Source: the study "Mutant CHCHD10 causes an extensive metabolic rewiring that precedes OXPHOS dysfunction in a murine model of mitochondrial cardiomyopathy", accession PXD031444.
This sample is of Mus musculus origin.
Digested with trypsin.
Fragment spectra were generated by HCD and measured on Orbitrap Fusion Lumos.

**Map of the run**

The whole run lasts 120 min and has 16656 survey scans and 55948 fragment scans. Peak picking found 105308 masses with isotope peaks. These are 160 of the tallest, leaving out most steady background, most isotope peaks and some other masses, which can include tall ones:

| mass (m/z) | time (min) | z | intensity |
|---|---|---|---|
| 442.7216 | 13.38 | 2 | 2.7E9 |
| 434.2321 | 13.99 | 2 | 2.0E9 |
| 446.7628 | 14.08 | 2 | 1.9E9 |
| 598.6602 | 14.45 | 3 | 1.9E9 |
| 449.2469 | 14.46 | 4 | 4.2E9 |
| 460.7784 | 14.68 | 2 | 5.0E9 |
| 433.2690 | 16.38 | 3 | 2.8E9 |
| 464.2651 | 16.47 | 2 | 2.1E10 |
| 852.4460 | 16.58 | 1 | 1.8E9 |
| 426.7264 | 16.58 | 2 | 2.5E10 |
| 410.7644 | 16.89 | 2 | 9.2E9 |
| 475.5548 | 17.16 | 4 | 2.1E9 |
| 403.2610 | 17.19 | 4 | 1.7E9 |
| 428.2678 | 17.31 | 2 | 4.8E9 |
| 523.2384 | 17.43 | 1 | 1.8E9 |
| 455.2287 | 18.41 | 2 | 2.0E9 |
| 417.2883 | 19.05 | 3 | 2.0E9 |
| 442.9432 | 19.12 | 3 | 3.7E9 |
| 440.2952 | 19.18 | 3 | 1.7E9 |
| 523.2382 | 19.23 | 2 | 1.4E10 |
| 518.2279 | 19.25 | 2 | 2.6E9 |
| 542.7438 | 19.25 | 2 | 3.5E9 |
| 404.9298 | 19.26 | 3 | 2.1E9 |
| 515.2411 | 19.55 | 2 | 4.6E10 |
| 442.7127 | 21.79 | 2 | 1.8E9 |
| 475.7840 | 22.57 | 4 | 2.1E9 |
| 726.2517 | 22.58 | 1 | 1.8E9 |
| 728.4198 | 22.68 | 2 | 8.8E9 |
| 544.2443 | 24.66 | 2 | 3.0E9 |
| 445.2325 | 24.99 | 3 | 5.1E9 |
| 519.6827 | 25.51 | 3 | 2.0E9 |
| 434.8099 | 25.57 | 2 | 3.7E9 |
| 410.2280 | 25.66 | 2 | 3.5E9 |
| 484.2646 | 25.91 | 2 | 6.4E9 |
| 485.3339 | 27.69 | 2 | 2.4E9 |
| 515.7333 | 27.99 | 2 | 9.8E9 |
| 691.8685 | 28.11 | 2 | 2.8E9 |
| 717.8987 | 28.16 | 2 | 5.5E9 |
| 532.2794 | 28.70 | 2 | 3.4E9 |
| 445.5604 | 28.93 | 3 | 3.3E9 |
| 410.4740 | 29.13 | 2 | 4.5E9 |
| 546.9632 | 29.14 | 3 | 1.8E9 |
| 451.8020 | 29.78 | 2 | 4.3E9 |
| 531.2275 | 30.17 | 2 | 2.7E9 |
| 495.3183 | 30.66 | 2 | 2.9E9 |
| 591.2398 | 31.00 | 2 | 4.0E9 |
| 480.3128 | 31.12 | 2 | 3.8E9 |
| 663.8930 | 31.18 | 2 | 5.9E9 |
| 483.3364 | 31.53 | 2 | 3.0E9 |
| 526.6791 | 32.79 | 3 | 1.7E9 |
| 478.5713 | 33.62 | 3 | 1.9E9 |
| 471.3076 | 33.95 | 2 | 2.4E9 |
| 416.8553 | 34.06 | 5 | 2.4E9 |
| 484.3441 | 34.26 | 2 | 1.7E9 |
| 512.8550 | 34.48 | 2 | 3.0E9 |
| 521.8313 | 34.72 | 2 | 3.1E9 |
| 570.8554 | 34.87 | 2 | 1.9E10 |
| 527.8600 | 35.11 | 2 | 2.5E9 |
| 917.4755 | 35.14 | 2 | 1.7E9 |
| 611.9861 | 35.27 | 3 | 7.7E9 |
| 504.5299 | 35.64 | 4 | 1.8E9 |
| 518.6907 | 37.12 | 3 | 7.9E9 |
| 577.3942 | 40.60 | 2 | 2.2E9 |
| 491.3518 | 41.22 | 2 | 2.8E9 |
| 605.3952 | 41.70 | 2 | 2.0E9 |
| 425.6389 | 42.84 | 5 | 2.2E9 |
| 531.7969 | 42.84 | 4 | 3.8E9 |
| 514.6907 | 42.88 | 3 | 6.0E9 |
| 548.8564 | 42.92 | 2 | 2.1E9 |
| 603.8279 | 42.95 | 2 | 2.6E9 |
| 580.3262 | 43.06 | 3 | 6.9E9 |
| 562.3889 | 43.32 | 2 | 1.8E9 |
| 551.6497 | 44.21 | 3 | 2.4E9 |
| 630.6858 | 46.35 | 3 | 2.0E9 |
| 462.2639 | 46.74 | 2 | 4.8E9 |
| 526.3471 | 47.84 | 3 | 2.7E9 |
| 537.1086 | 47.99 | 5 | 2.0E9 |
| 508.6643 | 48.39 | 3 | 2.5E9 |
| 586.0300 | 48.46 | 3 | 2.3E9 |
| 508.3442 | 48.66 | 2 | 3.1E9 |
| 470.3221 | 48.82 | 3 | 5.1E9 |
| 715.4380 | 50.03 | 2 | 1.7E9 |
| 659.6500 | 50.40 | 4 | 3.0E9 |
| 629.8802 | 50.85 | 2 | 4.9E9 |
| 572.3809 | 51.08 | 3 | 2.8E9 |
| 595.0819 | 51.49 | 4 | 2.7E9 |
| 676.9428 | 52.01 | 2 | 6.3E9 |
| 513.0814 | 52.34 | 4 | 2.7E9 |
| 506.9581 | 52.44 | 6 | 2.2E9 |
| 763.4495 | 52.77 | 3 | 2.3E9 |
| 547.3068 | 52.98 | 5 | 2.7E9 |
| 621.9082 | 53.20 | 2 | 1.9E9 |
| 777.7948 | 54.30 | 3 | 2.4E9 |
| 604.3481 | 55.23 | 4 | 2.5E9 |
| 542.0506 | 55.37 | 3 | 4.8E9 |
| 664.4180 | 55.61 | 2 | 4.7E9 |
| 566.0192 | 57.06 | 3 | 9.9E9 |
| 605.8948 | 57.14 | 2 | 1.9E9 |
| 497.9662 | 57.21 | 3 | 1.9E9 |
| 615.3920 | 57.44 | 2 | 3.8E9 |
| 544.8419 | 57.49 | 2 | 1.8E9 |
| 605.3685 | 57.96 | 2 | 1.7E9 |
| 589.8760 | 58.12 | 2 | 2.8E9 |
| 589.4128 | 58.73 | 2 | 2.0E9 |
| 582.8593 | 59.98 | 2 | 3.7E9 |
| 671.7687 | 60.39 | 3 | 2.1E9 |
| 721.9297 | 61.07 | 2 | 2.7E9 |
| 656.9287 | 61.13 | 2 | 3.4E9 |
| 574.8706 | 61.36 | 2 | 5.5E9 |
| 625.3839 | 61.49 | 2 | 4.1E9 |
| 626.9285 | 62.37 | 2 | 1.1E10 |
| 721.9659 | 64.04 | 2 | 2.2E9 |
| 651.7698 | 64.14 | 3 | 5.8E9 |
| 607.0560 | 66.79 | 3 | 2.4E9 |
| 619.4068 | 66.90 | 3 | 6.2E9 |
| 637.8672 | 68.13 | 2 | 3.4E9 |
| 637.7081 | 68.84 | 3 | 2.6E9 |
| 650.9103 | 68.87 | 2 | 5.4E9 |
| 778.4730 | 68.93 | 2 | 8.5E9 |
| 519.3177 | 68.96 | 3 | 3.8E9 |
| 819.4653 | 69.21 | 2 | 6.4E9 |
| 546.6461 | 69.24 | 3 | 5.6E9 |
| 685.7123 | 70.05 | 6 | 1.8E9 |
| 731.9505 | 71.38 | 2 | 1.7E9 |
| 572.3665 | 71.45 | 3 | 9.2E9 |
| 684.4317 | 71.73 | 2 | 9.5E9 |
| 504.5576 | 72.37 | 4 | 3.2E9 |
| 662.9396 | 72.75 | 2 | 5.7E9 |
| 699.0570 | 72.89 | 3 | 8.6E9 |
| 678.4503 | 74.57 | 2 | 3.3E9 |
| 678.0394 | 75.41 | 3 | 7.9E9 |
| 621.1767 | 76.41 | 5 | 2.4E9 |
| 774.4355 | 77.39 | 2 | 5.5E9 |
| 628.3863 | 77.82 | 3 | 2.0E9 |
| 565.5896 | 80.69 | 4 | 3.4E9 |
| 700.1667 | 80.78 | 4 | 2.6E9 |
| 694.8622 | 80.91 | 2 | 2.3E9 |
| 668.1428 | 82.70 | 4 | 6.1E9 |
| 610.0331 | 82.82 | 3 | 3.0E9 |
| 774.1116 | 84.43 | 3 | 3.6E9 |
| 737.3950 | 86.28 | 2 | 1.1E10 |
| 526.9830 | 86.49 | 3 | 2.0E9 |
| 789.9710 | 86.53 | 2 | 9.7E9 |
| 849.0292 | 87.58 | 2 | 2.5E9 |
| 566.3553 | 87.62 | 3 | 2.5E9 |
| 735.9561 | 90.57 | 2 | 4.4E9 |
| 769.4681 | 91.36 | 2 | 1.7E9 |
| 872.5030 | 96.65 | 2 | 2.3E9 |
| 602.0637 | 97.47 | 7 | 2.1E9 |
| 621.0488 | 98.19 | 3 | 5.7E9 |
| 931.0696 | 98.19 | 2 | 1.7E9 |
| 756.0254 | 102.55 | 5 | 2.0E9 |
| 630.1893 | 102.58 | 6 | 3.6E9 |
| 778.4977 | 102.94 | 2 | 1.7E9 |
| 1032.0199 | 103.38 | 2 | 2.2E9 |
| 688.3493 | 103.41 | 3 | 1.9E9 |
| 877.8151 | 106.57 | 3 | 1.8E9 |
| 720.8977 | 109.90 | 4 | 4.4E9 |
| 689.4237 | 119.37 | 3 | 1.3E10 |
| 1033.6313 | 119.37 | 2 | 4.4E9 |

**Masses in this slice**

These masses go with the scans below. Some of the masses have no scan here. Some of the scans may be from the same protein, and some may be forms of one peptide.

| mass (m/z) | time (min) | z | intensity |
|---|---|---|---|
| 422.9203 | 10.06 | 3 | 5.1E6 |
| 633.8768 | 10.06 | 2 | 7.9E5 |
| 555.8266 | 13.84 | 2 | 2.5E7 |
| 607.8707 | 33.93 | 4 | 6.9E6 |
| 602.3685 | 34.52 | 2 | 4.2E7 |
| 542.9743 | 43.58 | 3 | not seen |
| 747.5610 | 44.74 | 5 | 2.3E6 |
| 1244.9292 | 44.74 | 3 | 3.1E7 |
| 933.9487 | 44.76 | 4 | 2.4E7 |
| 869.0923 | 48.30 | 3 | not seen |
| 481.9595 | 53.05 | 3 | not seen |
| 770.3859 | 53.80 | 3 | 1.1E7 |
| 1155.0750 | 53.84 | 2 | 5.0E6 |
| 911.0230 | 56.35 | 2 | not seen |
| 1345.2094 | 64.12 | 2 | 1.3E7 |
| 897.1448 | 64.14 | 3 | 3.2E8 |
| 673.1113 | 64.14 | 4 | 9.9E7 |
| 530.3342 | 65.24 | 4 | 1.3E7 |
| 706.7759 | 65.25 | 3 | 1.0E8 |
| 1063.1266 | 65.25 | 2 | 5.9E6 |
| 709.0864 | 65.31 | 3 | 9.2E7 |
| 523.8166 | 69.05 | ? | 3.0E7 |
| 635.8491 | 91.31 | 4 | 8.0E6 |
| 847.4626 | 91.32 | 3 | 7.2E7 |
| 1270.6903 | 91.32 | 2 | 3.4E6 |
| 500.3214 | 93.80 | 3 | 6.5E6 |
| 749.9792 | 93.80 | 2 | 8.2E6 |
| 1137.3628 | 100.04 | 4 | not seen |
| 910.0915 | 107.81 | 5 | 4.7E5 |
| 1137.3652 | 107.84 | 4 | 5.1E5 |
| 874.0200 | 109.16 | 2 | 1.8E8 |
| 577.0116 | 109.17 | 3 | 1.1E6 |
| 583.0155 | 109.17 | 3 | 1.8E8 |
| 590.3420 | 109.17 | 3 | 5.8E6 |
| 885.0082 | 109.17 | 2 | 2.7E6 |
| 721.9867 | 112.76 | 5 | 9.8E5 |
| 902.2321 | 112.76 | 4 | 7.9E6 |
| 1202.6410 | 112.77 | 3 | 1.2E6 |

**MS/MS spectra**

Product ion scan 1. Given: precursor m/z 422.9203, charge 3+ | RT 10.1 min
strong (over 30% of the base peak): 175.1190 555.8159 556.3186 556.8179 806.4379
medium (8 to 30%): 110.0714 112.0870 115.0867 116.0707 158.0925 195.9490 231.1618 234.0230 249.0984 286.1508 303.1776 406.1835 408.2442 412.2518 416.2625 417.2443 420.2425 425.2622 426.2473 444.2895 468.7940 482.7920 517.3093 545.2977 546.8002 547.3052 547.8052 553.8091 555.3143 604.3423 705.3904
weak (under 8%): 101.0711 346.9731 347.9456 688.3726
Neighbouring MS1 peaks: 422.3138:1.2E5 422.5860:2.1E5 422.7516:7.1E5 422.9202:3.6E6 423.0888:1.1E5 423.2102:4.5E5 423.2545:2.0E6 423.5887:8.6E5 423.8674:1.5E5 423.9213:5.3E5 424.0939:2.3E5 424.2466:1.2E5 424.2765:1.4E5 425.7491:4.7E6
Interpretation: [TMTpro]-RTTSTLQR - 0.99
Assigned peaks:
175.12,y1
303.18,y2
416.26,y3
517.31,y4
604.34,y5
705.39,y6
806.44,y7
231.16,b1^2
426.25,b5^2
482.79,b6^2
158.09,y1-NH3
286.15,y2-NH3
417.24,parent-NH3^3
101.07,immonium Q
112.09,immonium R-NH3

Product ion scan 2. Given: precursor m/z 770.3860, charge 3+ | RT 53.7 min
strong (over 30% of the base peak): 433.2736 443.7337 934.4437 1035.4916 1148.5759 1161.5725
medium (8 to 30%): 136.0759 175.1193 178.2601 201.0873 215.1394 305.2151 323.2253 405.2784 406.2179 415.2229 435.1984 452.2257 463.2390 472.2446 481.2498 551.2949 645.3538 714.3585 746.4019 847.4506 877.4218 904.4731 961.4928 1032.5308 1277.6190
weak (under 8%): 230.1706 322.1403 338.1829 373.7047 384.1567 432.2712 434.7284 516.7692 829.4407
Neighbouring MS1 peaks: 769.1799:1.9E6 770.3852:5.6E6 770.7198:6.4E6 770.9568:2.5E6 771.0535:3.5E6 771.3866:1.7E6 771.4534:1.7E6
Interpretation: [TMTpro]-QPDTTGGAEITGYYVNYR - 0.99
Assigned peaks:
175.12,y1
338.18,y2
452.23,y3
551.29,y4
714.36,y5
877.42,y6
934.44,y7
1035.49,y8
1148.58,y9
1277.62,y10
433.27,b1
645.35,b3
746.40,b4
847.45,b5
904.47,b6
961.49,b7
1032.53,b8
1161.57,b9
435.20,y3-NH3
829.44,b5-H2O
405.28,a1
201.09,internal AE
215.14,internal IT
322.14,internal TGY
384.16,internal GYY
415.22,internal AEIT
136.08,immonium Y
305.22,cleaved tag

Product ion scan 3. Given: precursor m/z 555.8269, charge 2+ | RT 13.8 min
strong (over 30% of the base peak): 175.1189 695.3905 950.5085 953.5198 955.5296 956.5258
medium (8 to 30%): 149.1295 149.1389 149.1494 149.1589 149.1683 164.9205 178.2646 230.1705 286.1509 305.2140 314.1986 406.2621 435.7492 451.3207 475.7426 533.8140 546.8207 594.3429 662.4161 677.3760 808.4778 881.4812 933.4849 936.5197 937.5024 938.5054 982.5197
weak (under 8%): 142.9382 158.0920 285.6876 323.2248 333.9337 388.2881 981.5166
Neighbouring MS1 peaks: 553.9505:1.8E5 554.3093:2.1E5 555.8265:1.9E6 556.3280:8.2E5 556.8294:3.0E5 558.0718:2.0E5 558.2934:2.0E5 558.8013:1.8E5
Interpretation: [TMTpro]-TTSTLQR - 0.99
Assigned peaks:
175.12,y1
406.26,b1
594.34,b3
695.39,b4
808.48,b5
158.09,y1-NH3
286.15,y2-NH3
677.38,b4-H2O
546.82,parent-H2O^2
305.21,cleaved tag

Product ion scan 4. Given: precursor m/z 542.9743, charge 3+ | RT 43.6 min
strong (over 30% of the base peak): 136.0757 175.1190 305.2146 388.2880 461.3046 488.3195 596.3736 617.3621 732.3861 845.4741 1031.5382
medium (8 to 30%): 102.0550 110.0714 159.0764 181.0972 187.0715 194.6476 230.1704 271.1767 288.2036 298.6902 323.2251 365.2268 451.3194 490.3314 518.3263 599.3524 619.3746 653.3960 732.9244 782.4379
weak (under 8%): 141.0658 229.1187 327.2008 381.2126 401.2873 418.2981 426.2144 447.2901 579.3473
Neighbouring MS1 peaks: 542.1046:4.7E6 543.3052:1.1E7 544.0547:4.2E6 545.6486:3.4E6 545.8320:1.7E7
Interpretation: YK[TMTpro]GELDESLLR - 0.99
Assigned peaks:
175.12,y1
288.20,y2
401.29,y3
488.32,y4
617.36,y5
732.39,y6
845.47,y7
1031.54,y9
596.37,b2
298.69,b2^2
653.40,b3
327.20,b3^2
782.44,b4
271.18,y2-NH3
599.35,y5-H2O
579.35,b2-NH3
159.08,internal GE-CO
187.07,internal GE
229.12,internal LD
490.33,internal K[TMTpro]G
619.37,internal K[TMTpro]GE
102.06,immonium E
136.08,immonium Y
305.21,cleaved tag

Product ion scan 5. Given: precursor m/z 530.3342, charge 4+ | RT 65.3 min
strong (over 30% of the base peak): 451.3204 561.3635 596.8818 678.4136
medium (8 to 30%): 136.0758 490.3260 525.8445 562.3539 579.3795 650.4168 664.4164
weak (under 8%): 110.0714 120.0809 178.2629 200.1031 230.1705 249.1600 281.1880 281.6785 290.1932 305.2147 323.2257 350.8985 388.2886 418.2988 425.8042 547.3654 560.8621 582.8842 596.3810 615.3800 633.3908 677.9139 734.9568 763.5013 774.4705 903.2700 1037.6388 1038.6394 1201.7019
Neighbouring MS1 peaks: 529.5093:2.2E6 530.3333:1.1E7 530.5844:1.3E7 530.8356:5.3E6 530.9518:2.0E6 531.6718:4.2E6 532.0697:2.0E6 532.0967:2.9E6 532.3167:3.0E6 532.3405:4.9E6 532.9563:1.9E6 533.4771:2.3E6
Interpretation: [TMTpro]-IK[TMTpro]EAAAYIAQK[TMTpro] - 0.99
Assigned peaks:
451.32,y1
579.38,y2
290.19,y2^2
650.42,y3
763.50,y4
418.30,b1
425.80,b2^2
490.33,b3^2
525.84,b4^2
561.36,b5^2
596.88,b6^2
678.41,b7^2
734.96,b8^2
562.35,y2-NH3
281.68,y2-NH3^2
633.39,y3-NH3
200.10,internal AQ
136.08,immonium Y
305.21,cleaved tag

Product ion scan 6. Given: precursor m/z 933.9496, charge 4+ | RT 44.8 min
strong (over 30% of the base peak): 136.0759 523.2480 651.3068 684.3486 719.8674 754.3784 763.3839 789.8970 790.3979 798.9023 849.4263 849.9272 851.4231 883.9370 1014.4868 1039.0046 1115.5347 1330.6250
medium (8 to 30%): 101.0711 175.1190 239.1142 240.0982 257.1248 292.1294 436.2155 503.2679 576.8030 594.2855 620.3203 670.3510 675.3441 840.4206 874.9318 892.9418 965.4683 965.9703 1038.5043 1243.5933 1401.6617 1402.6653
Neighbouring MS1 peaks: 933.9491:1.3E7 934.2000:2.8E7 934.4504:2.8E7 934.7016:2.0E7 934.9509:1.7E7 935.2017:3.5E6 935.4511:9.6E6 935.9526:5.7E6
Interpretation: [TMTpro]-RQESEAFSQASATSYQQQASQTYSLGASSSSR - 0.99
Assigned peaks:
175.12,y1
436.22,y4
523.25,y5
594.29,y6
651.31,y7
851.42,y9
1014.49,y10
1115.53,y11
1243.59,y12
1330.63,y13
1401.66,y14
503.27,b6^2
576.80,b7^2
620.32,b8^2
684.35,b9^2
719.87,b10^2
763.38,b11^2
798.90,b12^2
849.43,b13^2
892.94,b14^2
1038.50,b16^2
675.34,b9-H2O^2
754.38,b11-H2O^2
789.90,b12-H2O^2
840.42,b13-H2O^2
883.94,b14-H2O^2
965.47,b15-H2O^2
257.12,internal QQ
292.13,internal YQ
101.07,immonium Q
136.08,immonium Y
790.40,b12-H2O^2 iso1
849.93,b13^2 iso1
965.97,b15-H2O^2 iso1
1039.00,b16^2 iso1
1402.67,y14 iso1

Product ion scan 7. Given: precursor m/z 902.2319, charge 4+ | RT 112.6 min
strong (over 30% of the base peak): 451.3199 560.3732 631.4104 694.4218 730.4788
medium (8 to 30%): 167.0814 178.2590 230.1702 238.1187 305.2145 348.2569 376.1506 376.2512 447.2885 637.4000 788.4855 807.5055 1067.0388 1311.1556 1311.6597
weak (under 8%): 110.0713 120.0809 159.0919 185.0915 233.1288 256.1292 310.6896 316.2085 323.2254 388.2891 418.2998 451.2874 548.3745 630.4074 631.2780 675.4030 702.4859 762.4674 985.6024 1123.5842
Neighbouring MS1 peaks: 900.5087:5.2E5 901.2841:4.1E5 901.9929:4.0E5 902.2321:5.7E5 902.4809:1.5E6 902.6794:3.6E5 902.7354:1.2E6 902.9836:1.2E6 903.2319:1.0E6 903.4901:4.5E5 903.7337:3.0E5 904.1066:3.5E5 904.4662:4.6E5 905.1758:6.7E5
Interpretation: [TMTpro]-AAIAVPSAPYDITC[Carbamidomethyl]LESFRDSMVLGWK[TMTpro] - 0.90
Assigned peaks:
451.32,y1
637.40,y2
694.42,y3
807.51,y4
1067.04,y15^2
1123.58,y16^2
1311.16,y19^2
376.25,b1
447.29,b2
560.37,b3
631.41,b4
730.48,b5
985.60,b8
310.69,y2-NH3^2
348.26,a1
702.49,a5
167.08,internal PS-H2O
185.09,internal PS
238.12,internal PSA-H2O
256.13,internal PSA
376.15,internal PYD
120.08,immonium F
159.09,immonium W
305.21,cleaved tag
1311.66,y19^2 iso1

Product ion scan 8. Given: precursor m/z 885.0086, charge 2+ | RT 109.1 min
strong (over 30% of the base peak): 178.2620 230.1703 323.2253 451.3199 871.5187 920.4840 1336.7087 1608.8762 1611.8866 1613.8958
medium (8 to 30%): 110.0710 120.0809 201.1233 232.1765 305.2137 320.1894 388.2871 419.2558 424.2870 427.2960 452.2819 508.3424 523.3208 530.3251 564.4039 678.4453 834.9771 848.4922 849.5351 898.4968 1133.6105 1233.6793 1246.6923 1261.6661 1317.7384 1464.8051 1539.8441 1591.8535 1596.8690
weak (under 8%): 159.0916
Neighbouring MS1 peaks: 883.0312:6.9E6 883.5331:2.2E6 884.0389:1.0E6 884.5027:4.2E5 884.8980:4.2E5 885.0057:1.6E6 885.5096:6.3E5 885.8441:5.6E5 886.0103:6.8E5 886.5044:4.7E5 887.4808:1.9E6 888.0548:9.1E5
Interpretation: [TMTpro]-FALFDLVEGK[TMTpro], carrying a sodium ion in place of a proton (+21.982 Da) at an undetermined site - 0.90
Assigned peaks:
451.32,y1
508.34,y2
871.52,y5
1133.61,y7
1246.69,y8
1317.74,y9
452.28,b1
523.32,b2
898.50,b5
1261.67,b8
424.29,a1
1233.68,a8
120.08,immonium F
305.21,cleaved tag

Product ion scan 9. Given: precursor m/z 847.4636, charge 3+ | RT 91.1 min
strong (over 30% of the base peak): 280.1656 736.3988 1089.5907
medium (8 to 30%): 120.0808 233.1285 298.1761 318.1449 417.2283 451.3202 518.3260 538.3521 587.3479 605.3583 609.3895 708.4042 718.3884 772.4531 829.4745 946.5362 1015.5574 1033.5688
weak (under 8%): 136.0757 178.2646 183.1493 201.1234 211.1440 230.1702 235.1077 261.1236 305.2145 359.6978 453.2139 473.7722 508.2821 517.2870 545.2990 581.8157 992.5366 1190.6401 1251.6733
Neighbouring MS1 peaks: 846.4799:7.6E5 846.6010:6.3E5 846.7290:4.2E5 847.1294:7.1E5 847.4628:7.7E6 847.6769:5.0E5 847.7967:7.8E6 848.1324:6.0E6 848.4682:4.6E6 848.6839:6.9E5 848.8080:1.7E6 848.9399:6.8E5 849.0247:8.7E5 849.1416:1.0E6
Interpretation: [TMTpro]-GGVSMPLSFAVTPYGYASK[TMTpro] - 0.99
Assigned peaks:
451.32,y1
538.35,y2
609.39,y3
772.45,y4
829.47,y5
992.54,y6
1089.59,y7
545.30,y7^2
1190.64,y8
518.33,b3
605.36,b4
736.40,b5
946.54,b7
1033.57,b8
1251.67,b10
587.35,b4-H2O
718.39,b5-H2O
1015.56,b8-H2O
708.40,a5
183.15,internal PL-CO
201.12,internal LS
211.14,internal PL
233.13,internal PY-CO
235.11,internal SF
261.12,internal PY
280.17,internal PLS-H2O
298.18,internal PLS
318.14,internal PYG
120.08,immonium F
136.08,immonium Y
305.21,cleaved tag

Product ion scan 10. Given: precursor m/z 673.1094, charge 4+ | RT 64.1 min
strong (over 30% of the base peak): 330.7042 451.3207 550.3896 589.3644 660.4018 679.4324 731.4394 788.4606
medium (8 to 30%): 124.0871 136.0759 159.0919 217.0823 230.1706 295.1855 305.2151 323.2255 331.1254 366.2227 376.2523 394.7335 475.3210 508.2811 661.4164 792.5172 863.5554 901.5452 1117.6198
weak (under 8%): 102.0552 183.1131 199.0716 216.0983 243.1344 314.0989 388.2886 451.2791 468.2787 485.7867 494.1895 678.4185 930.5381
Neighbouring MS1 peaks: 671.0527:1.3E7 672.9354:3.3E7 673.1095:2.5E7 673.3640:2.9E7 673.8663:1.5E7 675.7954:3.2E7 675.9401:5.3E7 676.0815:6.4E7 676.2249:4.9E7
Interpretation: [TMTpro]-AVNAAGLSEYSQDSEAIEVK[TMTpro] - 0.99
Assigned peaks:
451.32,y1
550.39,y2
679.43,y3
792.52,y4
863.56,y5
376.25,b1
475.32,b2
589.36,b3
660.40,b4
731.44,b5
788.46,b6
901.55,b7
1117.62,b9
661.42,y3-H2O
199.07,internal SE-H2O
216.10,internal SQ
217.08,internal SE
243.13,internal IE
331.13,internal SQD
494.19,internal YSQD
102.06,immonium E
136.08,immonium Y
305.22,cleaved tag

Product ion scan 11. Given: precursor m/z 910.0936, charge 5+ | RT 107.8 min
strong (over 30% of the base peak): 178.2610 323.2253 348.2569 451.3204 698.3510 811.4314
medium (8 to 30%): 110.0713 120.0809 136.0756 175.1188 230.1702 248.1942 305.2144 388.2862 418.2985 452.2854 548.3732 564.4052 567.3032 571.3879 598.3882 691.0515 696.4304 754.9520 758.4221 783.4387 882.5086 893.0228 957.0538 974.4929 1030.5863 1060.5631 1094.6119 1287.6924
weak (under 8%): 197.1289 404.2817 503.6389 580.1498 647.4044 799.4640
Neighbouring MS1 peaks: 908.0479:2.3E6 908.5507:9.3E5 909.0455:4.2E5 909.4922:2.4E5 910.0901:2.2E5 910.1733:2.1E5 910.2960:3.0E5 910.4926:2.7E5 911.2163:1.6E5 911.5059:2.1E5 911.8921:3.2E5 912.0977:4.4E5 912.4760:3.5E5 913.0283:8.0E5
Interpretation: [TMTpro]-ISNLK[TMTpro]ENTLYQFQVSAM[Oxidation]NIAGLGAPSTVSEC[Carbamidomethyl]FK[TMTpro] - 0.90
Assigned peaks:
451.32,y1
598.39,y2
758.42,y3
974.49,y5
418.30,b1
647.40,b6^2
754.95,b8^2
893.02,b10^2
957.05,b11^2
1030.59,b12^2
1094.61,b13^2
1287.69,b17-H2O^2
120.08,immonium F
136.08,immonium Y
305.21,cleaved tag

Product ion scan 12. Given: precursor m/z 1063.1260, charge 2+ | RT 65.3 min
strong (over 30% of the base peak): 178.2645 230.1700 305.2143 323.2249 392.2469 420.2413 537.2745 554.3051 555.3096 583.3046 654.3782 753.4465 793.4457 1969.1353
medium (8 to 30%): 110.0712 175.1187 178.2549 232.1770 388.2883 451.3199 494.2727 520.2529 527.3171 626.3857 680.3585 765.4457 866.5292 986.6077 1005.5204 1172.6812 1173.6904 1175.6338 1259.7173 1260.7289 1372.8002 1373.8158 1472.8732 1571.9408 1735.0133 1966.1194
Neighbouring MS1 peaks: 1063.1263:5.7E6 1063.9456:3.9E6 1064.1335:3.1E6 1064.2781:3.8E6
Interpretation: [TMTpro]-SYVVLSWK[TMTpro]PPGQR - 0.99
Assigned peaks:
175.12,y1
554.31,y5
986.61,y6
1172.68,y7
1259.72,y8
1372.80,y9
392.25,b1
555.31,b2
654.38,b3
753.45,b4
866.53,b5
1571.94,b8
537.27,y5-NH3
527.32,a2
626.39,a3
305.21,cleaved tag
1173.69,y7 iso1
1260.73,y8 iso1

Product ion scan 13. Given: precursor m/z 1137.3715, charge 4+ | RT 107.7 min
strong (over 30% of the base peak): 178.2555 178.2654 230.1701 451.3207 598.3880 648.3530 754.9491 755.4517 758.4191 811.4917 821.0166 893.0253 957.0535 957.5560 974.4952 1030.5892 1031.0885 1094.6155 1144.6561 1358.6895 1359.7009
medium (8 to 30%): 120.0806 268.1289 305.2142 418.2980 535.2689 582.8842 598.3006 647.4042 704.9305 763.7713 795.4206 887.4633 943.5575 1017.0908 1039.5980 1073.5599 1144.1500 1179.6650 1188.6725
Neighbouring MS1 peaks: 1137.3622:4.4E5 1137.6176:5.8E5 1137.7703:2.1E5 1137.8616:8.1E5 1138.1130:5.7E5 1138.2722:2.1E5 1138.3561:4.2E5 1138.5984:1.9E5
Same neutral mass as scan 11, at another charge and at about the same time. Recurring here: that scan's b10^2, b11^2, b12^2, b13^2, y1, y2, y3 and y5.
Interpretation: [TMTpro]-ISNLK[TMTpro]ENTLYQFQVSAM[Oxidation]NIAGLGAPSTVSEC[Carbamidomethyl]FK[TMTpro] - 0.90
Assigned peaks:
451.32,y1
598.39,y2
758.42,y3
887.46,y4
974.50,y5
1073.56,y6
1358.69,y9
418.30,b1
582.88,b5^2
647.40,b6^2
754.95,b8^2
811.49,b9^2
893.03,b10^2
957.05,b11^2
1030.59,b12^2
1094.62,b13^2
1144.15,b14^2
120.08,immonium F
305.21,cleaved tag
755.45,b8^2 iso1
957.56,b11^2 iso1
1031.09,b12^2 iso1
1144.66,b14^2 iso1
1359.70,y9 iso1

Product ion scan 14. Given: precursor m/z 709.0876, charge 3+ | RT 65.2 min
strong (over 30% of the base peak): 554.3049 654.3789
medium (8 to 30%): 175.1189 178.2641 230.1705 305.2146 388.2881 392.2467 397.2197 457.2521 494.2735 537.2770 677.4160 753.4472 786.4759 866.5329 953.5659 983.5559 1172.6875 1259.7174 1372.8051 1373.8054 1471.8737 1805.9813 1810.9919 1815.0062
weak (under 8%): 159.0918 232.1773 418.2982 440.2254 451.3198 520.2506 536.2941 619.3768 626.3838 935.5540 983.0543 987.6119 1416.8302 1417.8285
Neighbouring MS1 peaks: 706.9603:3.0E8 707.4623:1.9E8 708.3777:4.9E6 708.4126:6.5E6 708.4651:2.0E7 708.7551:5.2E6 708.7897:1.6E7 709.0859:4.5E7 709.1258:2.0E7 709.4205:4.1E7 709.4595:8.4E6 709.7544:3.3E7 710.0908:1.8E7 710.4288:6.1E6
Same neutral mass as scan 12, in a different charge state and at about the same time. Shared peaks include scan 12's b3, b4, b5, y1, y5, y7, y8 and y9.
Interpretation: [TMTpro]-SYVVLSWK[TMTpro]PPGQR - 0.99
Assigned peaks:
175.12,y1
457.25,y4
554.30,y5
1172.69,y7
1259.72,y8
1372.81,y9
1471.87,y10
392.25,b1
654.38,b3
753.45,b4
866.53,b5
953.57,b6
786.48,b8^2
440.23,y4-NH3
537.28,y5-NH3
935.55,b6-H2O
626.38,a3
159.09,immonium W
305.21,cleaved tag
1373.81,y9 iso1

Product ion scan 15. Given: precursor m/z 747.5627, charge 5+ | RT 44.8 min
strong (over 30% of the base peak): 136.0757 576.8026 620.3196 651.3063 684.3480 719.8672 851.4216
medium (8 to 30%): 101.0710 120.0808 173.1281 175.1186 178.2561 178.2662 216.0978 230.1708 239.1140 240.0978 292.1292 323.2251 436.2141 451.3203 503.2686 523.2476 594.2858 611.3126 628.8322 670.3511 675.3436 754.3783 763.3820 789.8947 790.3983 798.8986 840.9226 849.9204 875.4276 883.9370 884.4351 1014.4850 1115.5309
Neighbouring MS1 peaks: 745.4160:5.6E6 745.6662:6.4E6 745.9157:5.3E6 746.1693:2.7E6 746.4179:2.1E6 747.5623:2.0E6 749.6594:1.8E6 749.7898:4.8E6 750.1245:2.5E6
Interpretation: [TMTpro]-RQESEAFSQASATSYQQQASQTYSLGASSSSR as its M+1 isotope - 0.85
Assigned peaks:
175.12,y1
436.21,y4
523.25,y5
594.29,y6
651.31,y7
851.42,y9
1014.49,y10
1115.53,y11
503.27,b6^2
576.80,b7^2
620.32,b8^2
684.35,b9^2
719.87,b10^2
763.38,b11^2
798.90,b12^2
611.31,b8-H2O^2
675.34,b9-H2O^2
754.38,b11-H2O^2
789.89,b12-H2O^2
883.94,b14-H2O^2
884.44,b14-NH3^2
216.10,internal SQ
292.13,internal YQ
101.07,immonium Q
120.08,immonium F
136.08,immonium Y
790.40,b12-H2O^2 iso1

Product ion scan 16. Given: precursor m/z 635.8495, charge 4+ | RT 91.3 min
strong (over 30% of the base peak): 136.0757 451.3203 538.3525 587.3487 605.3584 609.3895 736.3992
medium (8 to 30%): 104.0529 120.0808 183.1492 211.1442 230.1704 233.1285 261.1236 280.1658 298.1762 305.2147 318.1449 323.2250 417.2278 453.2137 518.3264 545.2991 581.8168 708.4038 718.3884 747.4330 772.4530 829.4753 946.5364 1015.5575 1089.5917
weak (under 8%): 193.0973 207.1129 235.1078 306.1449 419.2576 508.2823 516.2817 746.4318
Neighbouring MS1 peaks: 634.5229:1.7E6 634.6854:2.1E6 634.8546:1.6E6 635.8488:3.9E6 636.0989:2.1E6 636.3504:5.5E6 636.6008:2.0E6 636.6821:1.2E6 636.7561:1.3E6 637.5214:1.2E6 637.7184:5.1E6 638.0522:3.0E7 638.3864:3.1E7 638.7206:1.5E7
Same neutral mass as scan 9, in a different charge state and at about the same time. The peaks in common include scan 9's b7, y1, y2, y3, y4, y5, y7 and y7^2.
Interpretation: [TMTpro]-GGVSMPLSFAVTPYGYASK[TMTpro] - 0.99
Assigned peaks:
451.32,y1
538.35,y2
609.39,y3
772.45,y4
829.48,y5
1089.59,y7
545.30,y7^2
419.26,b2
518.33,b3
605.36,b4
736.40,b5
946.54,b7
587.35,b4-H2O
718.39,b5-H2O
1015.56,b8-H2O
708.40,a5
183.15,internal PL-CO
207.11,internal SF-CO
211.14,internal PL
233.13,internal PY-CO
235.11,internal SF
261.12,internal PY
280.17,internal PLS-H2O
298.18,internal PLS
306.14,internal SFA
318.14,internal PYG
516.28,internal PLSFA
104.05,immonium M
120.08,immonium F
136.08,immonium Y
305.21,cleaved tag

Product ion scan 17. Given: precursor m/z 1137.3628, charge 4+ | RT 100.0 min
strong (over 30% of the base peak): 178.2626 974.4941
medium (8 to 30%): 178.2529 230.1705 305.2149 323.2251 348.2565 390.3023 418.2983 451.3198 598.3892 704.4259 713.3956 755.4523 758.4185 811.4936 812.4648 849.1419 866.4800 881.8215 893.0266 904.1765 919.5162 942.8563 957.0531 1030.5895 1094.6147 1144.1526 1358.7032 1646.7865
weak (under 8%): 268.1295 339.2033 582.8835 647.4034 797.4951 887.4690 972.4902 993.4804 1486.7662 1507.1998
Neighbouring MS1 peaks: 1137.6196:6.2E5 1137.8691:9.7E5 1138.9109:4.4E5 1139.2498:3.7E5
Same neutral mass as scan 11, at another charge, but 8 min earlier. The peaks in common include scan 11's b10^2, b11^2, b12^2, b13^2, y1, y2, y3 and y5.
Interpretation: [TMTpro]-ISNLK[TMTpro]ENTLYQFQVSAM[Oxidation]NIAGLGAPSTVSEC[Carbamidomethyl]FK[TMTpro] - 0.99
Assigned peaks:
451.32,y1
598.39,y2
758.42,y3
887.47,y4
974.49,y5
1358.70,y9
1486.77,y11
418.30,b1
582.88,b5^2
647.40,b6^2
704.43,b7^2
811.49,b9^2
893.03,b10^2
957.05,b11^2
1030.59,b12^2
1094.61,b13^2
1144.15,b14^2
390.30,a1
339.20,internal LGAP
305.21,cleaved tag

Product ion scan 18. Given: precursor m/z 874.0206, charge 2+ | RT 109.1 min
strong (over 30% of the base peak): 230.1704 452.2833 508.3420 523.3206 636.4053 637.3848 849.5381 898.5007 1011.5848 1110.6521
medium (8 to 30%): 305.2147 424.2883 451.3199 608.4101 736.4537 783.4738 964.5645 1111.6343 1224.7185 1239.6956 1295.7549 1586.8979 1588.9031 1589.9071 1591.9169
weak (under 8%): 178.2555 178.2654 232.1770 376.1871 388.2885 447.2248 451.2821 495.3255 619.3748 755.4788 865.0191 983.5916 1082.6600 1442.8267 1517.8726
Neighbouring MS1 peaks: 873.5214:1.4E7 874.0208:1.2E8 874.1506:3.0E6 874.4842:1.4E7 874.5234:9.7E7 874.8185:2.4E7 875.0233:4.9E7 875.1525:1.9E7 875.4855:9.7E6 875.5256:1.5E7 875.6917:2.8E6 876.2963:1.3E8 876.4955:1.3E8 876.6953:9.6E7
Relative to scan 8, this peptide measures about 21.98 Da lighter. Shared peaks include scan 8's b1, b2, b5, y1 and y2. Shifted by that mass: that scan's b8 to 1239.70, y5 to 849.54, y7 to 1111.63, y8 to 1224.72, y9 to 1295.75.
Interpretation: [TMTpro]-FALFDLVEGK[TMTpro] - 0.99
Assigned peaks:
451.32,y1
508.34,y2
637.38,y3
736.45,y4
849.54,y5
964.56,y6
1111.63,y7
1224.72,y8
1295.75,y9
452.28,b1
523.32,b2
636.41,b3
783.47,b4
898.50,b5
1011.58,b6
1110.65,b7
1239.70,b8
619.37,y3-H2O
424.29,a1
495.33,a2
608.41,a3
755.48,a4
983.59,a6
1082.66,a7
865.02,parent-H2O^2
376.19,internal LFD
447.22,internal ALFD
305.21,cleaved tag

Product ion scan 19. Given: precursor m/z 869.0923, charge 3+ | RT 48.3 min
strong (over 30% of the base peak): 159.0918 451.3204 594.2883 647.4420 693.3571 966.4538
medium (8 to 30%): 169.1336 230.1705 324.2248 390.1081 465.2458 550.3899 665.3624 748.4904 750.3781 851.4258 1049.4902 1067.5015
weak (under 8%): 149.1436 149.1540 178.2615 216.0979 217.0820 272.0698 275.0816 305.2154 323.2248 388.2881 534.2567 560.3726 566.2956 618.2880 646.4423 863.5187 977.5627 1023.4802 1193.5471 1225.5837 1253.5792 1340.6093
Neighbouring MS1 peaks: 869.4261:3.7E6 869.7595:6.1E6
Interpretation: [TMTpro]-C[Carbamidomethyl]EVGTDTWSQC[Carbamidomethyl]NDTPVK[TMTpro] - 0.99
Assigned peaks:
451.32,y1
550.39,y2
647.44,y3
324.22,y3^2
748.49,y4
863.52,y5
977.56,y6
465.25,b1
594.29,b2
693.36,b3
750.38,b4
851.43,b5
966.45,b6
1067.50,b7
1253.58,b8
1340.61,b9
1049.49,b7-H2O
566.30,a2
665.36,a3
1225.58,a8
216.10,internal SQ
217.08,internal TD
275.08,internal C[Carbamidomethyl]N
390.11,internal C[Carbamidomethyl]ND
159.09,immonium W
305.22,cleaved tag

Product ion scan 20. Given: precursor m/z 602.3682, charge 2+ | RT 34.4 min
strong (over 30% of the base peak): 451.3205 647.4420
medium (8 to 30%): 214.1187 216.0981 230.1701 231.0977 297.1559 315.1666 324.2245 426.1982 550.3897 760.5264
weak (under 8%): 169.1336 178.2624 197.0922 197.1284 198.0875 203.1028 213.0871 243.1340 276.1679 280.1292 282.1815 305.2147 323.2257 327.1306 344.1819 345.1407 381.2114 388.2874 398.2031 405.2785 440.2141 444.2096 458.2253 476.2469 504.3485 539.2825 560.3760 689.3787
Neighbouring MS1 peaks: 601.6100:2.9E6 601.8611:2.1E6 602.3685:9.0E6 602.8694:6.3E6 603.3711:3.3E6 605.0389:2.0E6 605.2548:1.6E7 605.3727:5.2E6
Interpretation: VNTELPVK[TMTpro] - 0.99
Assigned peaks:
451.32,y1
550.39,y2
647.44,y3
760.53,y4
214.12,b2
315.17,b3
444.21,b4
197.09,b2-NH3
297.16,b3-H2O
426.20,b4-H2O
539.28,b5-H2O
169.13,internal PV-CO
197.13,internal PV
198.09,internal NT-H2O
203.10,internal TE-CO
213.09,internal TE-H2O
216.10,internal NT
231.10,internal TE
243.13,internal EL
327.13,internal NTE-H2O
344.18,internal TEL
345.14,internal NTE
458.23,internal NTEL
305.21,cleaved tag

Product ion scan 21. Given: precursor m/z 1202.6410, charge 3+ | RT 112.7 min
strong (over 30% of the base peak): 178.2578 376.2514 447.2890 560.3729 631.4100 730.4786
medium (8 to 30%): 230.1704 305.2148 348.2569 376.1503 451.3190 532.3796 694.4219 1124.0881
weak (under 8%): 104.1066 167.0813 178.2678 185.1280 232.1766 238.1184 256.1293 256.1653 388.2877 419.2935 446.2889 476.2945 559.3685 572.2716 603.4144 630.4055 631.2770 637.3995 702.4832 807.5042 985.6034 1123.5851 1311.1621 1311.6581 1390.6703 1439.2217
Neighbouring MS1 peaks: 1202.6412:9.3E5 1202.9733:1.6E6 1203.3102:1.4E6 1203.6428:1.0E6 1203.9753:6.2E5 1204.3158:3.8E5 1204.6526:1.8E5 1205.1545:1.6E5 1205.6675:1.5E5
The same neutral mass as scan 7, in a different charge state and at about the same time. Shared peaks include scan 7's b5, b8, y1, y2, y3, y4, y16^2 and y19^2.
Interpretation: [TMTpro]-AAIAVPSAPYDITC[Carbamidomethyl]LESFRDSMVLGWK[TMTpro] - 0.90
Assigned peaks:
451.32,y1
637.40,y2
694.42,y3
807.50,y4
1123.59,y16^2
1311.16,y19^2
376.25,b1
447.29,b2
560.37,b3
631.41,b4
730.48,b5
985.60,b8
348.26,a1
419.29,a2
532.38,a3
603.41,a4
702.48,a5
185.13,internal AI
238.12,internal PSA-H2O
256.13,internal PSA
256.17,internal AIA
376.15,internal PYD
631.28,internal PSAPYD
305.21,cleaved tag
1311.66,y19^2 iso1

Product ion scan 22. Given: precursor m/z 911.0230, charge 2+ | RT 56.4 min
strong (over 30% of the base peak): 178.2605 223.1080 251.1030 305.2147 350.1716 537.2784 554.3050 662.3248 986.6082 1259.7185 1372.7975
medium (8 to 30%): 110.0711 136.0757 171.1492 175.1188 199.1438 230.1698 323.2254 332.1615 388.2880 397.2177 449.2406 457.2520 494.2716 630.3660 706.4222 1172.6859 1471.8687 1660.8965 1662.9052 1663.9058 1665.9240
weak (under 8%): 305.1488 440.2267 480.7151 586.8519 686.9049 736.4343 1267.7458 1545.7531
Relative to scan 12, the neutral mass is about 304.21 Da lighter. The peaks in common include scan 12's y1, y5, y6, y7, y8 and y9. Moved by the same mass: scan 12's b2 to 251.10, b3 to 350.17, b4 to 449.24, b8 to 1267.75.
Interpretation: SYVVLSWK[TMTpro]PPGQR - 0.99
Assigned peaks:
175.12,y1
457.25,y4
554.31,y5
986.61,y6
1172.69,y7
586.85,y7^2
1259.72,y8
630.37,y8^2
1372.80,y9
686.90,y9^2
1471.87,y10
736.43,y10^2
251.10,b2
350.17,b3
449.24,b4
1267.75,b8
440.23,y4-NH3
537.28,y5-NH3
332.16,b3-H2O
223.11,a2
171.15,internal VV-CO
199.14,internal VV
706.42,internal SWK[TMTpro]
136.08,immonium Y
305.21,cleaved tag

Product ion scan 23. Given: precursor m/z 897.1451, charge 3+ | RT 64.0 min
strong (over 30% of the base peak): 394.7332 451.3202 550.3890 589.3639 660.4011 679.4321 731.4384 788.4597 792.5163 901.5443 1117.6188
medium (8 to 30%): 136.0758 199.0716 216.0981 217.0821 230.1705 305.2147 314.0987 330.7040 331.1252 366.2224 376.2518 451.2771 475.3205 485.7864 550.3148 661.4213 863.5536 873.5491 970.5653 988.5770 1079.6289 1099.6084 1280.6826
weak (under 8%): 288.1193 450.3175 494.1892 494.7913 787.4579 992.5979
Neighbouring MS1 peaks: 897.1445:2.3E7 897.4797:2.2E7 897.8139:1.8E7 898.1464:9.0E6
Same neutral mass as scan 10, in a different charge state and at about the same time. Recurring here: that scan's b6, b7, b9, y1, y2, y3, y4 and y5.
Interpretation: [TMTpro]-AVNAAGLSEYSQDSEAIEVK[TMTpro] - 0.99
Assigned peaks:
451.32,y1
550.39,y2
679.43,y3
792.52,y4
863.55,y5
992.60,y6
1079.63,y7
376.25,b1
475.32,b2
589.36,b3
660.40,b4
731.44,b5
788.46,b6
901.54,b7
988.58,b8
1117.62,b9
1280.68,b10
661.42,y3-H2O
970.57,b8-H2O
1099.61,b9-H2O
873.55,a7
199.07,internal SE-H2O
216.10,internal SQ
217.08,internal SE
288.12,internal SEA
331.13,internal SQD
494.19,internal YSQD
136.08,immonium Y
305.21,cleaved tag

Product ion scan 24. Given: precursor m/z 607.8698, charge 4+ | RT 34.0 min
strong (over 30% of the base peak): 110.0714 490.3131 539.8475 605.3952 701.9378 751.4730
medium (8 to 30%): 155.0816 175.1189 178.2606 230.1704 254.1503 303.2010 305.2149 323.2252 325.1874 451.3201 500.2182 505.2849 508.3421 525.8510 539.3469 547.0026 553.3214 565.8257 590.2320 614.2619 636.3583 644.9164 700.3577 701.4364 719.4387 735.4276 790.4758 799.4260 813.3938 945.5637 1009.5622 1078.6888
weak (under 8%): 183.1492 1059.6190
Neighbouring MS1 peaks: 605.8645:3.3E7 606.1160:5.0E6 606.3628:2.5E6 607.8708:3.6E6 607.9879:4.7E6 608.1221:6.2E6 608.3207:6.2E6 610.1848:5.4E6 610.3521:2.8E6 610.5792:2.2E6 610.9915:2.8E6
Interpretation: [TMTpro]-K[TMTpro]NQVPINVHANPGK[TMTpro] - 0.99
Assigned peaks:
451.32,y1
508.34,y2
605.40,y3
303.20,y3^2
719.44,y4
790.48,y5
490.31,b3^2
1078.69,b4
539.85,b4^2
644.92,b6^2
701.94,b7^2
751.47,b8^2
547.00,b9^3
155.08,internal PG
325.19,internal QVP
110.07,immonium H
305.21,cleaved tag

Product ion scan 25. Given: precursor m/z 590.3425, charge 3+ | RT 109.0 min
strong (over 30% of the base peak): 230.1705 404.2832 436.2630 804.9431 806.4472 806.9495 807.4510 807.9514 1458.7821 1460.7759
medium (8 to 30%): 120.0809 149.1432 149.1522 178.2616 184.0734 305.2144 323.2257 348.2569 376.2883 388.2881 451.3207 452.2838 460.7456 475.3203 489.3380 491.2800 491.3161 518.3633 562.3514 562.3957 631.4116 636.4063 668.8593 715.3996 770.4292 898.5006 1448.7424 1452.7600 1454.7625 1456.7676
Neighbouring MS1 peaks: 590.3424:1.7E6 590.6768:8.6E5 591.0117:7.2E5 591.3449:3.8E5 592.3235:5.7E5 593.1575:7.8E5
Interpretation: not identified

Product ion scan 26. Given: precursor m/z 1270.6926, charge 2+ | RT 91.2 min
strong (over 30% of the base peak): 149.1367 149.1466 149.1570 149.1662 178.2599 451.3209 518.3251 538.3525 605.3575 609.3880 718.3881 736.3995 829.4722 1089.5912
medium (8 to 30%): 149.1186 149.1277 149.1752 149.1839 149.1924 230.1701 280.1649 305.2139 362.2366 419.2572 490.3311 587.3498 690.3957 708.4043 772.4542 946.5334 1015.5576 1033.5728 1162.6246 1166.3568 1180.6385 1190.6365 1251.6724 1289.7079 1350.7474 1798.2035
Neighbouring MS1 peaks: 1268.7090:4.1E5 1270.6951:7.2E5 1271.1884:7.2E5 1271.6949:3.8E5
The same neutral mass as scan 9, in a different charge state and at about the same time. Shared peaks include scan 9's b10, y1, y2, y3, y4, y5, y7 and y8.
Interpretation: [TMTpro]-GGVSMPLSFAVTPYGYASK[TMTpro] - 0.99
Assigned peaks:
451.32,y1
538.35,y2
609.39,y3
772.45,y4
829.47,y5
1089.59,y7
1190.64,y8
1289.71,y9
362.24,b1
419.26,b2
518.33,b3
605.36,b4
736.40,b5
946.53,b7
1033.57,b8
1180.64,b9
1251.67,b10
1350.75,b11
587.35,b4-H2O
718.39,b5-H2O
1015.56,b8-H2O
1162.62,b9-H2O
490.33,a3
708.40,a5
305.21,cleaved tag

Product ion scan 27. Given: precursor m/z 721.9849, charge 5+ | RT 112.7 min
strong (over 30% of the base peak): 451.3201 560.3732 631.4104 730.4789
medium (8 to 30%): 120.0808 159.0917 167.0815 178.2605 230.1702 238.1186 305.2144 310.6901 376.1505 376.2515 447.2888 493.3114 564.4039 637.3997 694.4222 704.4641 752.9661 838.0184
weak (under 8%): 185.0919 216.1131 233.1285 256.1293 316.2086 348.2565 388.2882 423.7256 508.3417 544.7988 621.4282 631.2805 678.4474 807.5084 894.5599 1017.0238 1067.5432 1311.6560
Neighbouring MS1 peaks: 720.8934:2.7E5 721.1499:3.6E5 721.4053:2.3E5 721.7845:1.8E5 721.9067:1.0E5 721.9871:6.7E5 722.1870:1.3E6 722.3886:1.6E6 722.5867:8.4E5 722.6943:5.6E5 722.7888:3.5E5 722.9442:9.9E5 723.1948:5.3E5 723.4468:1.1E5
Same neutral mass as scan 7, at another charge and at about the same time. Shared peaks include that scan's b2, b3, b4, b5, y1, y2, y3 and y4.
Interpretation: [TMTpro]-AAIAVPSAPYDITC[Carbamidomethyl]LESFRDSMVLGWK[TMTpro] - 0.90
Assigned peaks:
451.32,y1
637.40,y2
694.42,y3
807.51,y4
376.25,b1
447.29,b2
560.37,b3
631.41,b4
730.48,b5
310.69,y2-NH3^2
348.26,a1
167.08,internal PS-H2O
185.09,internal PS
238.12,internal PSA-H2O
256.13,internal PSA
376.15,internal PYD
120.08,immonium F
159.09,immonium W
305.21,cleaved tag

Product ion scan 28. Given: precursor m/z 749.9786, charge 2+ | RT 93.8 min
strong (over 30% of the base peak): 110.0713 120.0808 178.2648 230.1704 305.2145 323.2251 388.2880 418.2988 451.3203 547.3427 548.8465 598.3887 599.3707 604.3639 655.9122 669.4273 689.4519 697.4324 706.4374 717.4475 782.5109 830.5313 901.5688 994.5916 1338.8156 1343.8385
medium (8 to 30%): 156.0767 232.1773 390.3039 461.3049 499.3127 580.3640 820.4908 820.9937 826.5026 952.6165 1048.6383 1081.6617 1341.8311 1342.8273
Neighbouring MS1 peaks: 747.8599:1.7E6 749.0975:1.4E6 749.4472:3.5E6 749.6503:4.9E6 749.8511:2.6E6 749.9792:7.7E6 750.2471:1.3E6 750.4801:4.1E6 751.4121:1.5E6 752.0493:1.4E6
Interpretation: [TMTpro]-LEGLLAFK[TMTpro] - 0.99
Assigned peaks:
451.32,y1
598.39,y2
669.43,y3
782.51,y4
952.62,y6
1081.66,y7
418.30,b1
547.34,b2
604.36,b3
717.45,b4
830.53,b5
901.57,b6
1048.64,b7
390.30,a1
689.45,a4
120.08,immonium F
305.21,cleaved tag

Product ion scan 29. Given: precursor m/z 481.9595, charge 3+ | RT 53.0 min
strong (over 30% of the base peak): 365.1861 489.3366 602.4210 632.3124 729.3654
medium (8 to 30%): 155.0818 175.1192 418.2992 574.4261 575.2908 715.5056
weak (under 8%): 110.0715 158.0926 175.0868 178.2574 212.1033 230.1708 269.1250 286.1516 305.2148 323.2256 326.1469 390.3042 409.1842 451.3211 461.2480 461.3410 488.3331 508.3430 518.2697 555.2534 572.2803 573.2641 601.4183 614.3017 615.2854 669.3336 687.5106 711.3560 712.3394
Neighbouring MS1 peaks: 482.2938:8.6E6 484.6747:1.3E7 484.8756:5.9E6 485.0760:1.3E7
Interpretation: [TMTpro]-LAIIPGGGGTQR - 0.99
Assigned peaks:
175.12,y1
461.25,y4
518.27,y5
575.29,y6
632.31,y7
729.37,y8
365.19,y8^2
418.30,b1
489.34,b2
602.42,b3
715.51,b4
158.09,y1-NH3
286.15,y2-NH3
614.30,y7-H2O
615.29,y7-NH3
711.36,y8-H2O
712.34,y8-NH3
390.30,a1
461.34,a2
574.43,a3
687.51,a4
155.08,internal PG
212.10,internal PGG
269.13,internal PGGG
326.15,internal PGGGG
305.21,cleaved tag

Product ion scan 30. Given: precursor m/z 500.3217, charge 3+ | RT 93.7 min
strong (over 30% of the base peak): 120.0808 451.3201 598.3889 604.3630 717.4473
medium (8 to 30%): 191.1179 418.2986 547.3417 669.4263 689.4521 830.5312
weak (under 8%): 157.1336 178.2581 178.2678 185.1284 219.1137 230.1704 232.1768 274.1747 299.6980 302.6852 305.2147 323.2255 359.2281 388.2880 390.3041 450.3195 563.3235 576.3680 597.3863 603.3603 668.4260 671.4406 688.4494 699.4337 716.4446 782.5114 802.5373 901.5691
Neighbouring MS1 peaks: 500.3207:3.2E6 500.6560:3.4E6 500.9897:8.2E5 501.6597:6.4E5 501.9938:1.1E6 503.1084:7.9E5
The same neutral mass as scan 28, at another charge and at about the same time. Recurring here: that scan's b3, b4, b5, b6, y1, y2, y3 and y4.
Interpretation: [TMTpro]-LEGLLAFK[TMTpro] - 0.99
Assigned peaks:
451.32,y1
598.39,y2
299.70,y2^2
669.43,y3
782.51,y4
418.30,b1
547.34,b2
604.36,b3
717.45,b4
830.53,b5
901.57,b6
699.43,b4-H2O
390.30,a1
576.37,a3
689.45,a4
802.54,a5
157.13,internal LA-CO
185.13,internal LA
191.12,internal AF-CO
219.11,internal AF
120.08,immonium F
305.21,cleaved tag

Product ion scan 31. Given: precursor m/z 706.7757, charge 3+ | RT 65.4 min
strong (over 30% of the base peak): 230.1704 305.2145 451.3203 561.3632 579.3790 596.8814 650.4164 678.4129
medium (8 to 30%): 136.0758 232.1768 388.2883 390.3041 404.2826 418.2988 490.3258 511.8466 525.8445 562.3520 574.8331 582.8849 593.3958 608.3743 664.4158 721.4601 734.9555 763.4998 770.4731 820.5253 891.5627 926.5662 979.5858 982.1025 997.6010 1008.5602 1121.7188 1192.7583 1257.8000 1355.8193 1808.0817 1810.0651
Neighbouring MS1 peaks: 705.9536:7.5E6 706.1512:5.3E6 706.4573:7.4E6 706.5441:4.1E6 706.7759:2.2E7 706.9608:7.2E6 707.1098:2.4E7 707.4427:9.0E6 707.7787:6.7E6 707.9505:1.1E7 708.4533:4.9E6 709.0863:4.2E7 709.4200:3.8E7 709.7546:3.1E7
Same neutral mass as scan 5, at another charge and at about the same time. The peaks in common include scan 5's b5^2, b6^2, b7^2, b8^2, y1, y2, y3 and y4.
Interpretation: [TMTpro]-IK[TMTpro]EAAAYIAQK[TMTpro] - 0.99
Assigned peaks:
451.32,y1
579.38,y2
650.42,y3
763.50,y4
926.57,y5
997.60,y6
418.30,b1
490.33,b3^2
525.84,b4^2
1121.72,b5
561.36,b5^2
1192.76,b6
596.88,b6^2
1355.82,b7
678.41,b7^2
734.96,b8^2
770.47,b9^2
562.35,y2-NH3
390.30,a1
136.08,immonium Y
305.21,cleaved tag
Apparently also in the isolation window: [TMTpro]-GVFIVAAK[TMTpro], charge 2, m/z 706.96; its peaks: y3 593.40, b3 608.37, b4 721.46, b5 820.53, b6 891.56

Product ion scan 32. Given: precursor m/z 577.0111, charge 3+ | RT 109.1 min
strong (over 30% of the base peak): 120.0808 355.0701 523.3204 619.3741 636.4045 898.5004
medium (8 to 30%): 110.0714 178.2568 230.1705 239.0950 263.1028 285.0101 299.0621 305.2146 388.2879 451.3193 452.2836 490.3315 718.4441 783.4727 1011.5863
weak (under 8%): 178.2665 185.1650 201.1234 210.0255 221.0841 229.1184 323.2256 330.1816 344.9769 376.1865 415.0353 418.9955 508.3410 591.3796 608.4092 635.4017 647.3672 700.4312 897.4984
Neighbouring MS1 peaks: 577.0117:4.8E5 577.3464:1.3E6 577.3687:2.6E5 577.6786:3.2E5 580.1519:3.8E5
Relative to scan 18, the neutral mass is about 18.02 Da lighter. Recurring here: scan 18's b1, b2, b3, b4, b5, b6, y1 and y2. Moved by the same mass: scan 18's y3 to 619.37, y4 to 718.44.
Interpretation: [TMTpro]-FALFDLVE[Dehydrated]GK[TMTpro] - 0.85
Assigned peaks:
451.32,y1
508.34,y2
619.37,y3
718.44,y4
452.28,b1
523.32,b2
636.40,b3
783.47,b4
898.50,b5
1011.59,b6
490.33,y2-H2O
700.43,y4-H2O
608.41,a3
201.12,internal DL-CO
229.12,internal DL
263.10,internal FD
376.19,internal LFD
120.08,immonium F
305.21,cleaved tag

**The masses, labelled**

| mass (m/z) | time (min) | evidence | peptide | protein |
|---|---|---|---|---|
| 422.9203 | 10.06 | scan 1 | [TMTpro]-RTTSTLQR | Myom1 |
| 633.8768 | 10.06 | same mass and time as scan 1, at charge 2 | [TMTpro]-RTTSTLQR | Myom1 |
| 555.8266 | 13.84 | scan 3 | [TMTpro]-TTSTLQR | Myom1 |
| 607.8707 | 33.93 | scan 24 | [TMTpro]-K[TMTpro]NQVPINVHANPGK[TMTpro] | Myom1 |
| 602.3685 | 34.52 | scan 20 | VNTELPVK[TMTpro] | Myom1 |
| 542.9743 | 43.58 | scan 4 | YK[TMTpro]GELDESLLR | Myom1 |
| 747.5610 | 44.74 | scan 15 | [TMTpro]-RQESEAFSQASATSYQQQASQTYSLGASSSSR as its M+1 isotope | Myom1 |
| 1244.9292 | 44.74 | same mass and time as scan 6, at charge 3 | [TMTpro]-RQESEAFSQASATSYQQQASQTYSLGASSSSR | Myom1 |
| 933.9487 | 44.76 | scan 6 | [TMTpro]-RQESEAFSQASATSYQQQASQTYSLGASSSSR | Myom1 |
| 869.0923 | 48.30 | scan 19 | [TMTpro]-C[Carbamidomethyl]EVGTDTWSQC[Carbamidomethyl]NDTPVK[TMTpro] | Myom1 |
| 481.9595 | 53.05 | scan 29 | [TMTpro]-LAIIPGGGGTQR | Auh |
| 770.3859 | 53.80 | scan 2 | [TMTpro]-QPDTTGGAEITGYYVNYR | Myom1 |
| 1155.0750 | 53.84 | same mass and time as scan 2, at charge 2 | [TMTpro]-QPDTTGGAEITGYYVNYR | Myom1 |
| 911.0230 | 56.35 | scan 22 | SYVVLSWK[TMTpro]PPGQR | Myom1 |
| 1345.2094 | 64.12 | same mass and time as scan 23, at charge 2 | [TMTpro]-AVNAAGLSEYSQDSEAIEVK[TMTpro] | Myom1 |
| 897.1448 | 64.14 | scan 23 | [TMTpro]-AVNAAGLSEYSQDSEAIEVK[TMTpro] | Myom1 |
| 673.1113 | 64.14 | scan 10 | [TMTpro]-AVNAAGLSEYSQDSEAIEVK[TMTpro] | Myom1 |
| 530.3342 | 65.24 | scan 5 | [TMTpro]-IK[TMTpro]EAAAYIAQK[TMTpro] | Myom1 |
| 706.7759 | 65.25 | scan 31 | [TMTpro]-IK[TMTpro]EAAAYIAQK[TMTpro] | Myom1 |
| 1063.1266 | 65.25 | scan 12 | [TMTpro]-SYVVLSWK[TMTpro]PPGQR | Myom1 |
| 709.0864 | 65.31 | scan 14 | [TMTpro]-SYVVLSWK[TMTpro]PPGQR | Myom1 |
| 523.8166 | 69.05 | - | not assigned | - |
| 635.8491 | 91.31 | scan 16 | [TMTpro]-GGVSMPLSFAVTPYGYASK[TMTpro] | Myom1 |
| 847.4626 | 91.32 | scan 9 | [TMTpro]-GGVSMPLSFAVTPYGYASK[TMTpro] | Myom1 |
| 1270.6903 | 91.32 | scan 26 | [TMTpro]-GGVSMPLSFAVTPYGYASK[TMTpro] | Myom1 |
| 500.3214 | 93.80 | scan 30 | [TMTpro]-LEGLLAFK[TMTpro] | Auh |
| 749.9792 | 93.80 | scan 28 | [TMTpro]-LEGLLAFK[TMTpro] | Auh |
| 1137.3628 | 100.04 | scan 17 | [TMTpro]-ISNLK[TMTpro]ENTLYQFQVSAM[Oxidation]NIAGLGAPSTVSEC[Carbamidomethyl]FK[TMTpro] | Myom1 |
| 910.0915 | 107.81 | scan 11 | [TMTpro]-ISNLK[TMTpro]ENTLYQFQVSAM[Oxidation]NIAGLGAPSTVSEC[Carbamidomethyl]FK[TMTpro] | Myom1 |
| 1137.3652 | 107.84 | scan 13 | [TMTpro]-ISNLK[TMTpro]ENTLYQFQVSAM[Oxidation]NIAGLGAPSTVSEC[Carbamidomethyl]FK[TMTpro] | Myom1 |
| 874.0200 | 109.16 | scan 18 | [TMTpro]-FALFDLVEGK[TMTpro] | Myom1 |
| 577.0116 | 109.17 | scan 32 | [TMTpro]-FALFDLVE[Dehydrated]GK[TMTpro] | Myom1 |
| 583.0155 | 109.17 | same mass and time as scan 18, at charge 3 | [TMTpro]-FALFDLVEGK[TMTpro] | Myom1 |
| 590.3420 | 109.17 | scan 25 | not assigned | - |
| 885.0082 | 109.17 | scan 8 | [TMTpro]-FALFDLVEGK[TMTpro], carrying a sodium ion in place of a proton (+21.982 Da) at an undetermined site | Myom1 |
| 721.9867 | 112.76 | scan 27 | [TMTpro]-AAIAVPSAPYDITC[Carbamidomethyl]LESFRDSMVLGWK[TMTpro] | a variant or close relative of Myom1 |
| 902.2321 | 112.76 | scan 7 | [TMTpro]-AAIAVPSAPYDITC[Carbamidomethyl]LESFRDSMVLGWK[TMTpro] | a variant or close relative of Myom1 |
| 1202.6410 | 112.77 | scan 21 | [TMTpro]-AAIAVPSAPYDITC[Carbamidomethyl]LESFRDSMVLGWK[TMTpro] | a variant or close relative of Myom1 |

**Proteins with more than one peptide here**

- Scans 1, 2, 3, 4, 5, 6, 7, 8, 9, 10, 11, 12, 13, 14, 15, 16, 17, 18, 19, 20, 21, 22, 23, 24, 26, 27, 31 and 32: 15 peptides of Myomesin-1 (Myom1, Q62234) or of its close relatives.
- Scans 28, 29 and 30: 2 peptides of Methylglutaconyl-CoA hydratase, mitochondrial (Auh, Q9JLZ3). These scans cover residues 187-198 and 297-304 of its 314 residues.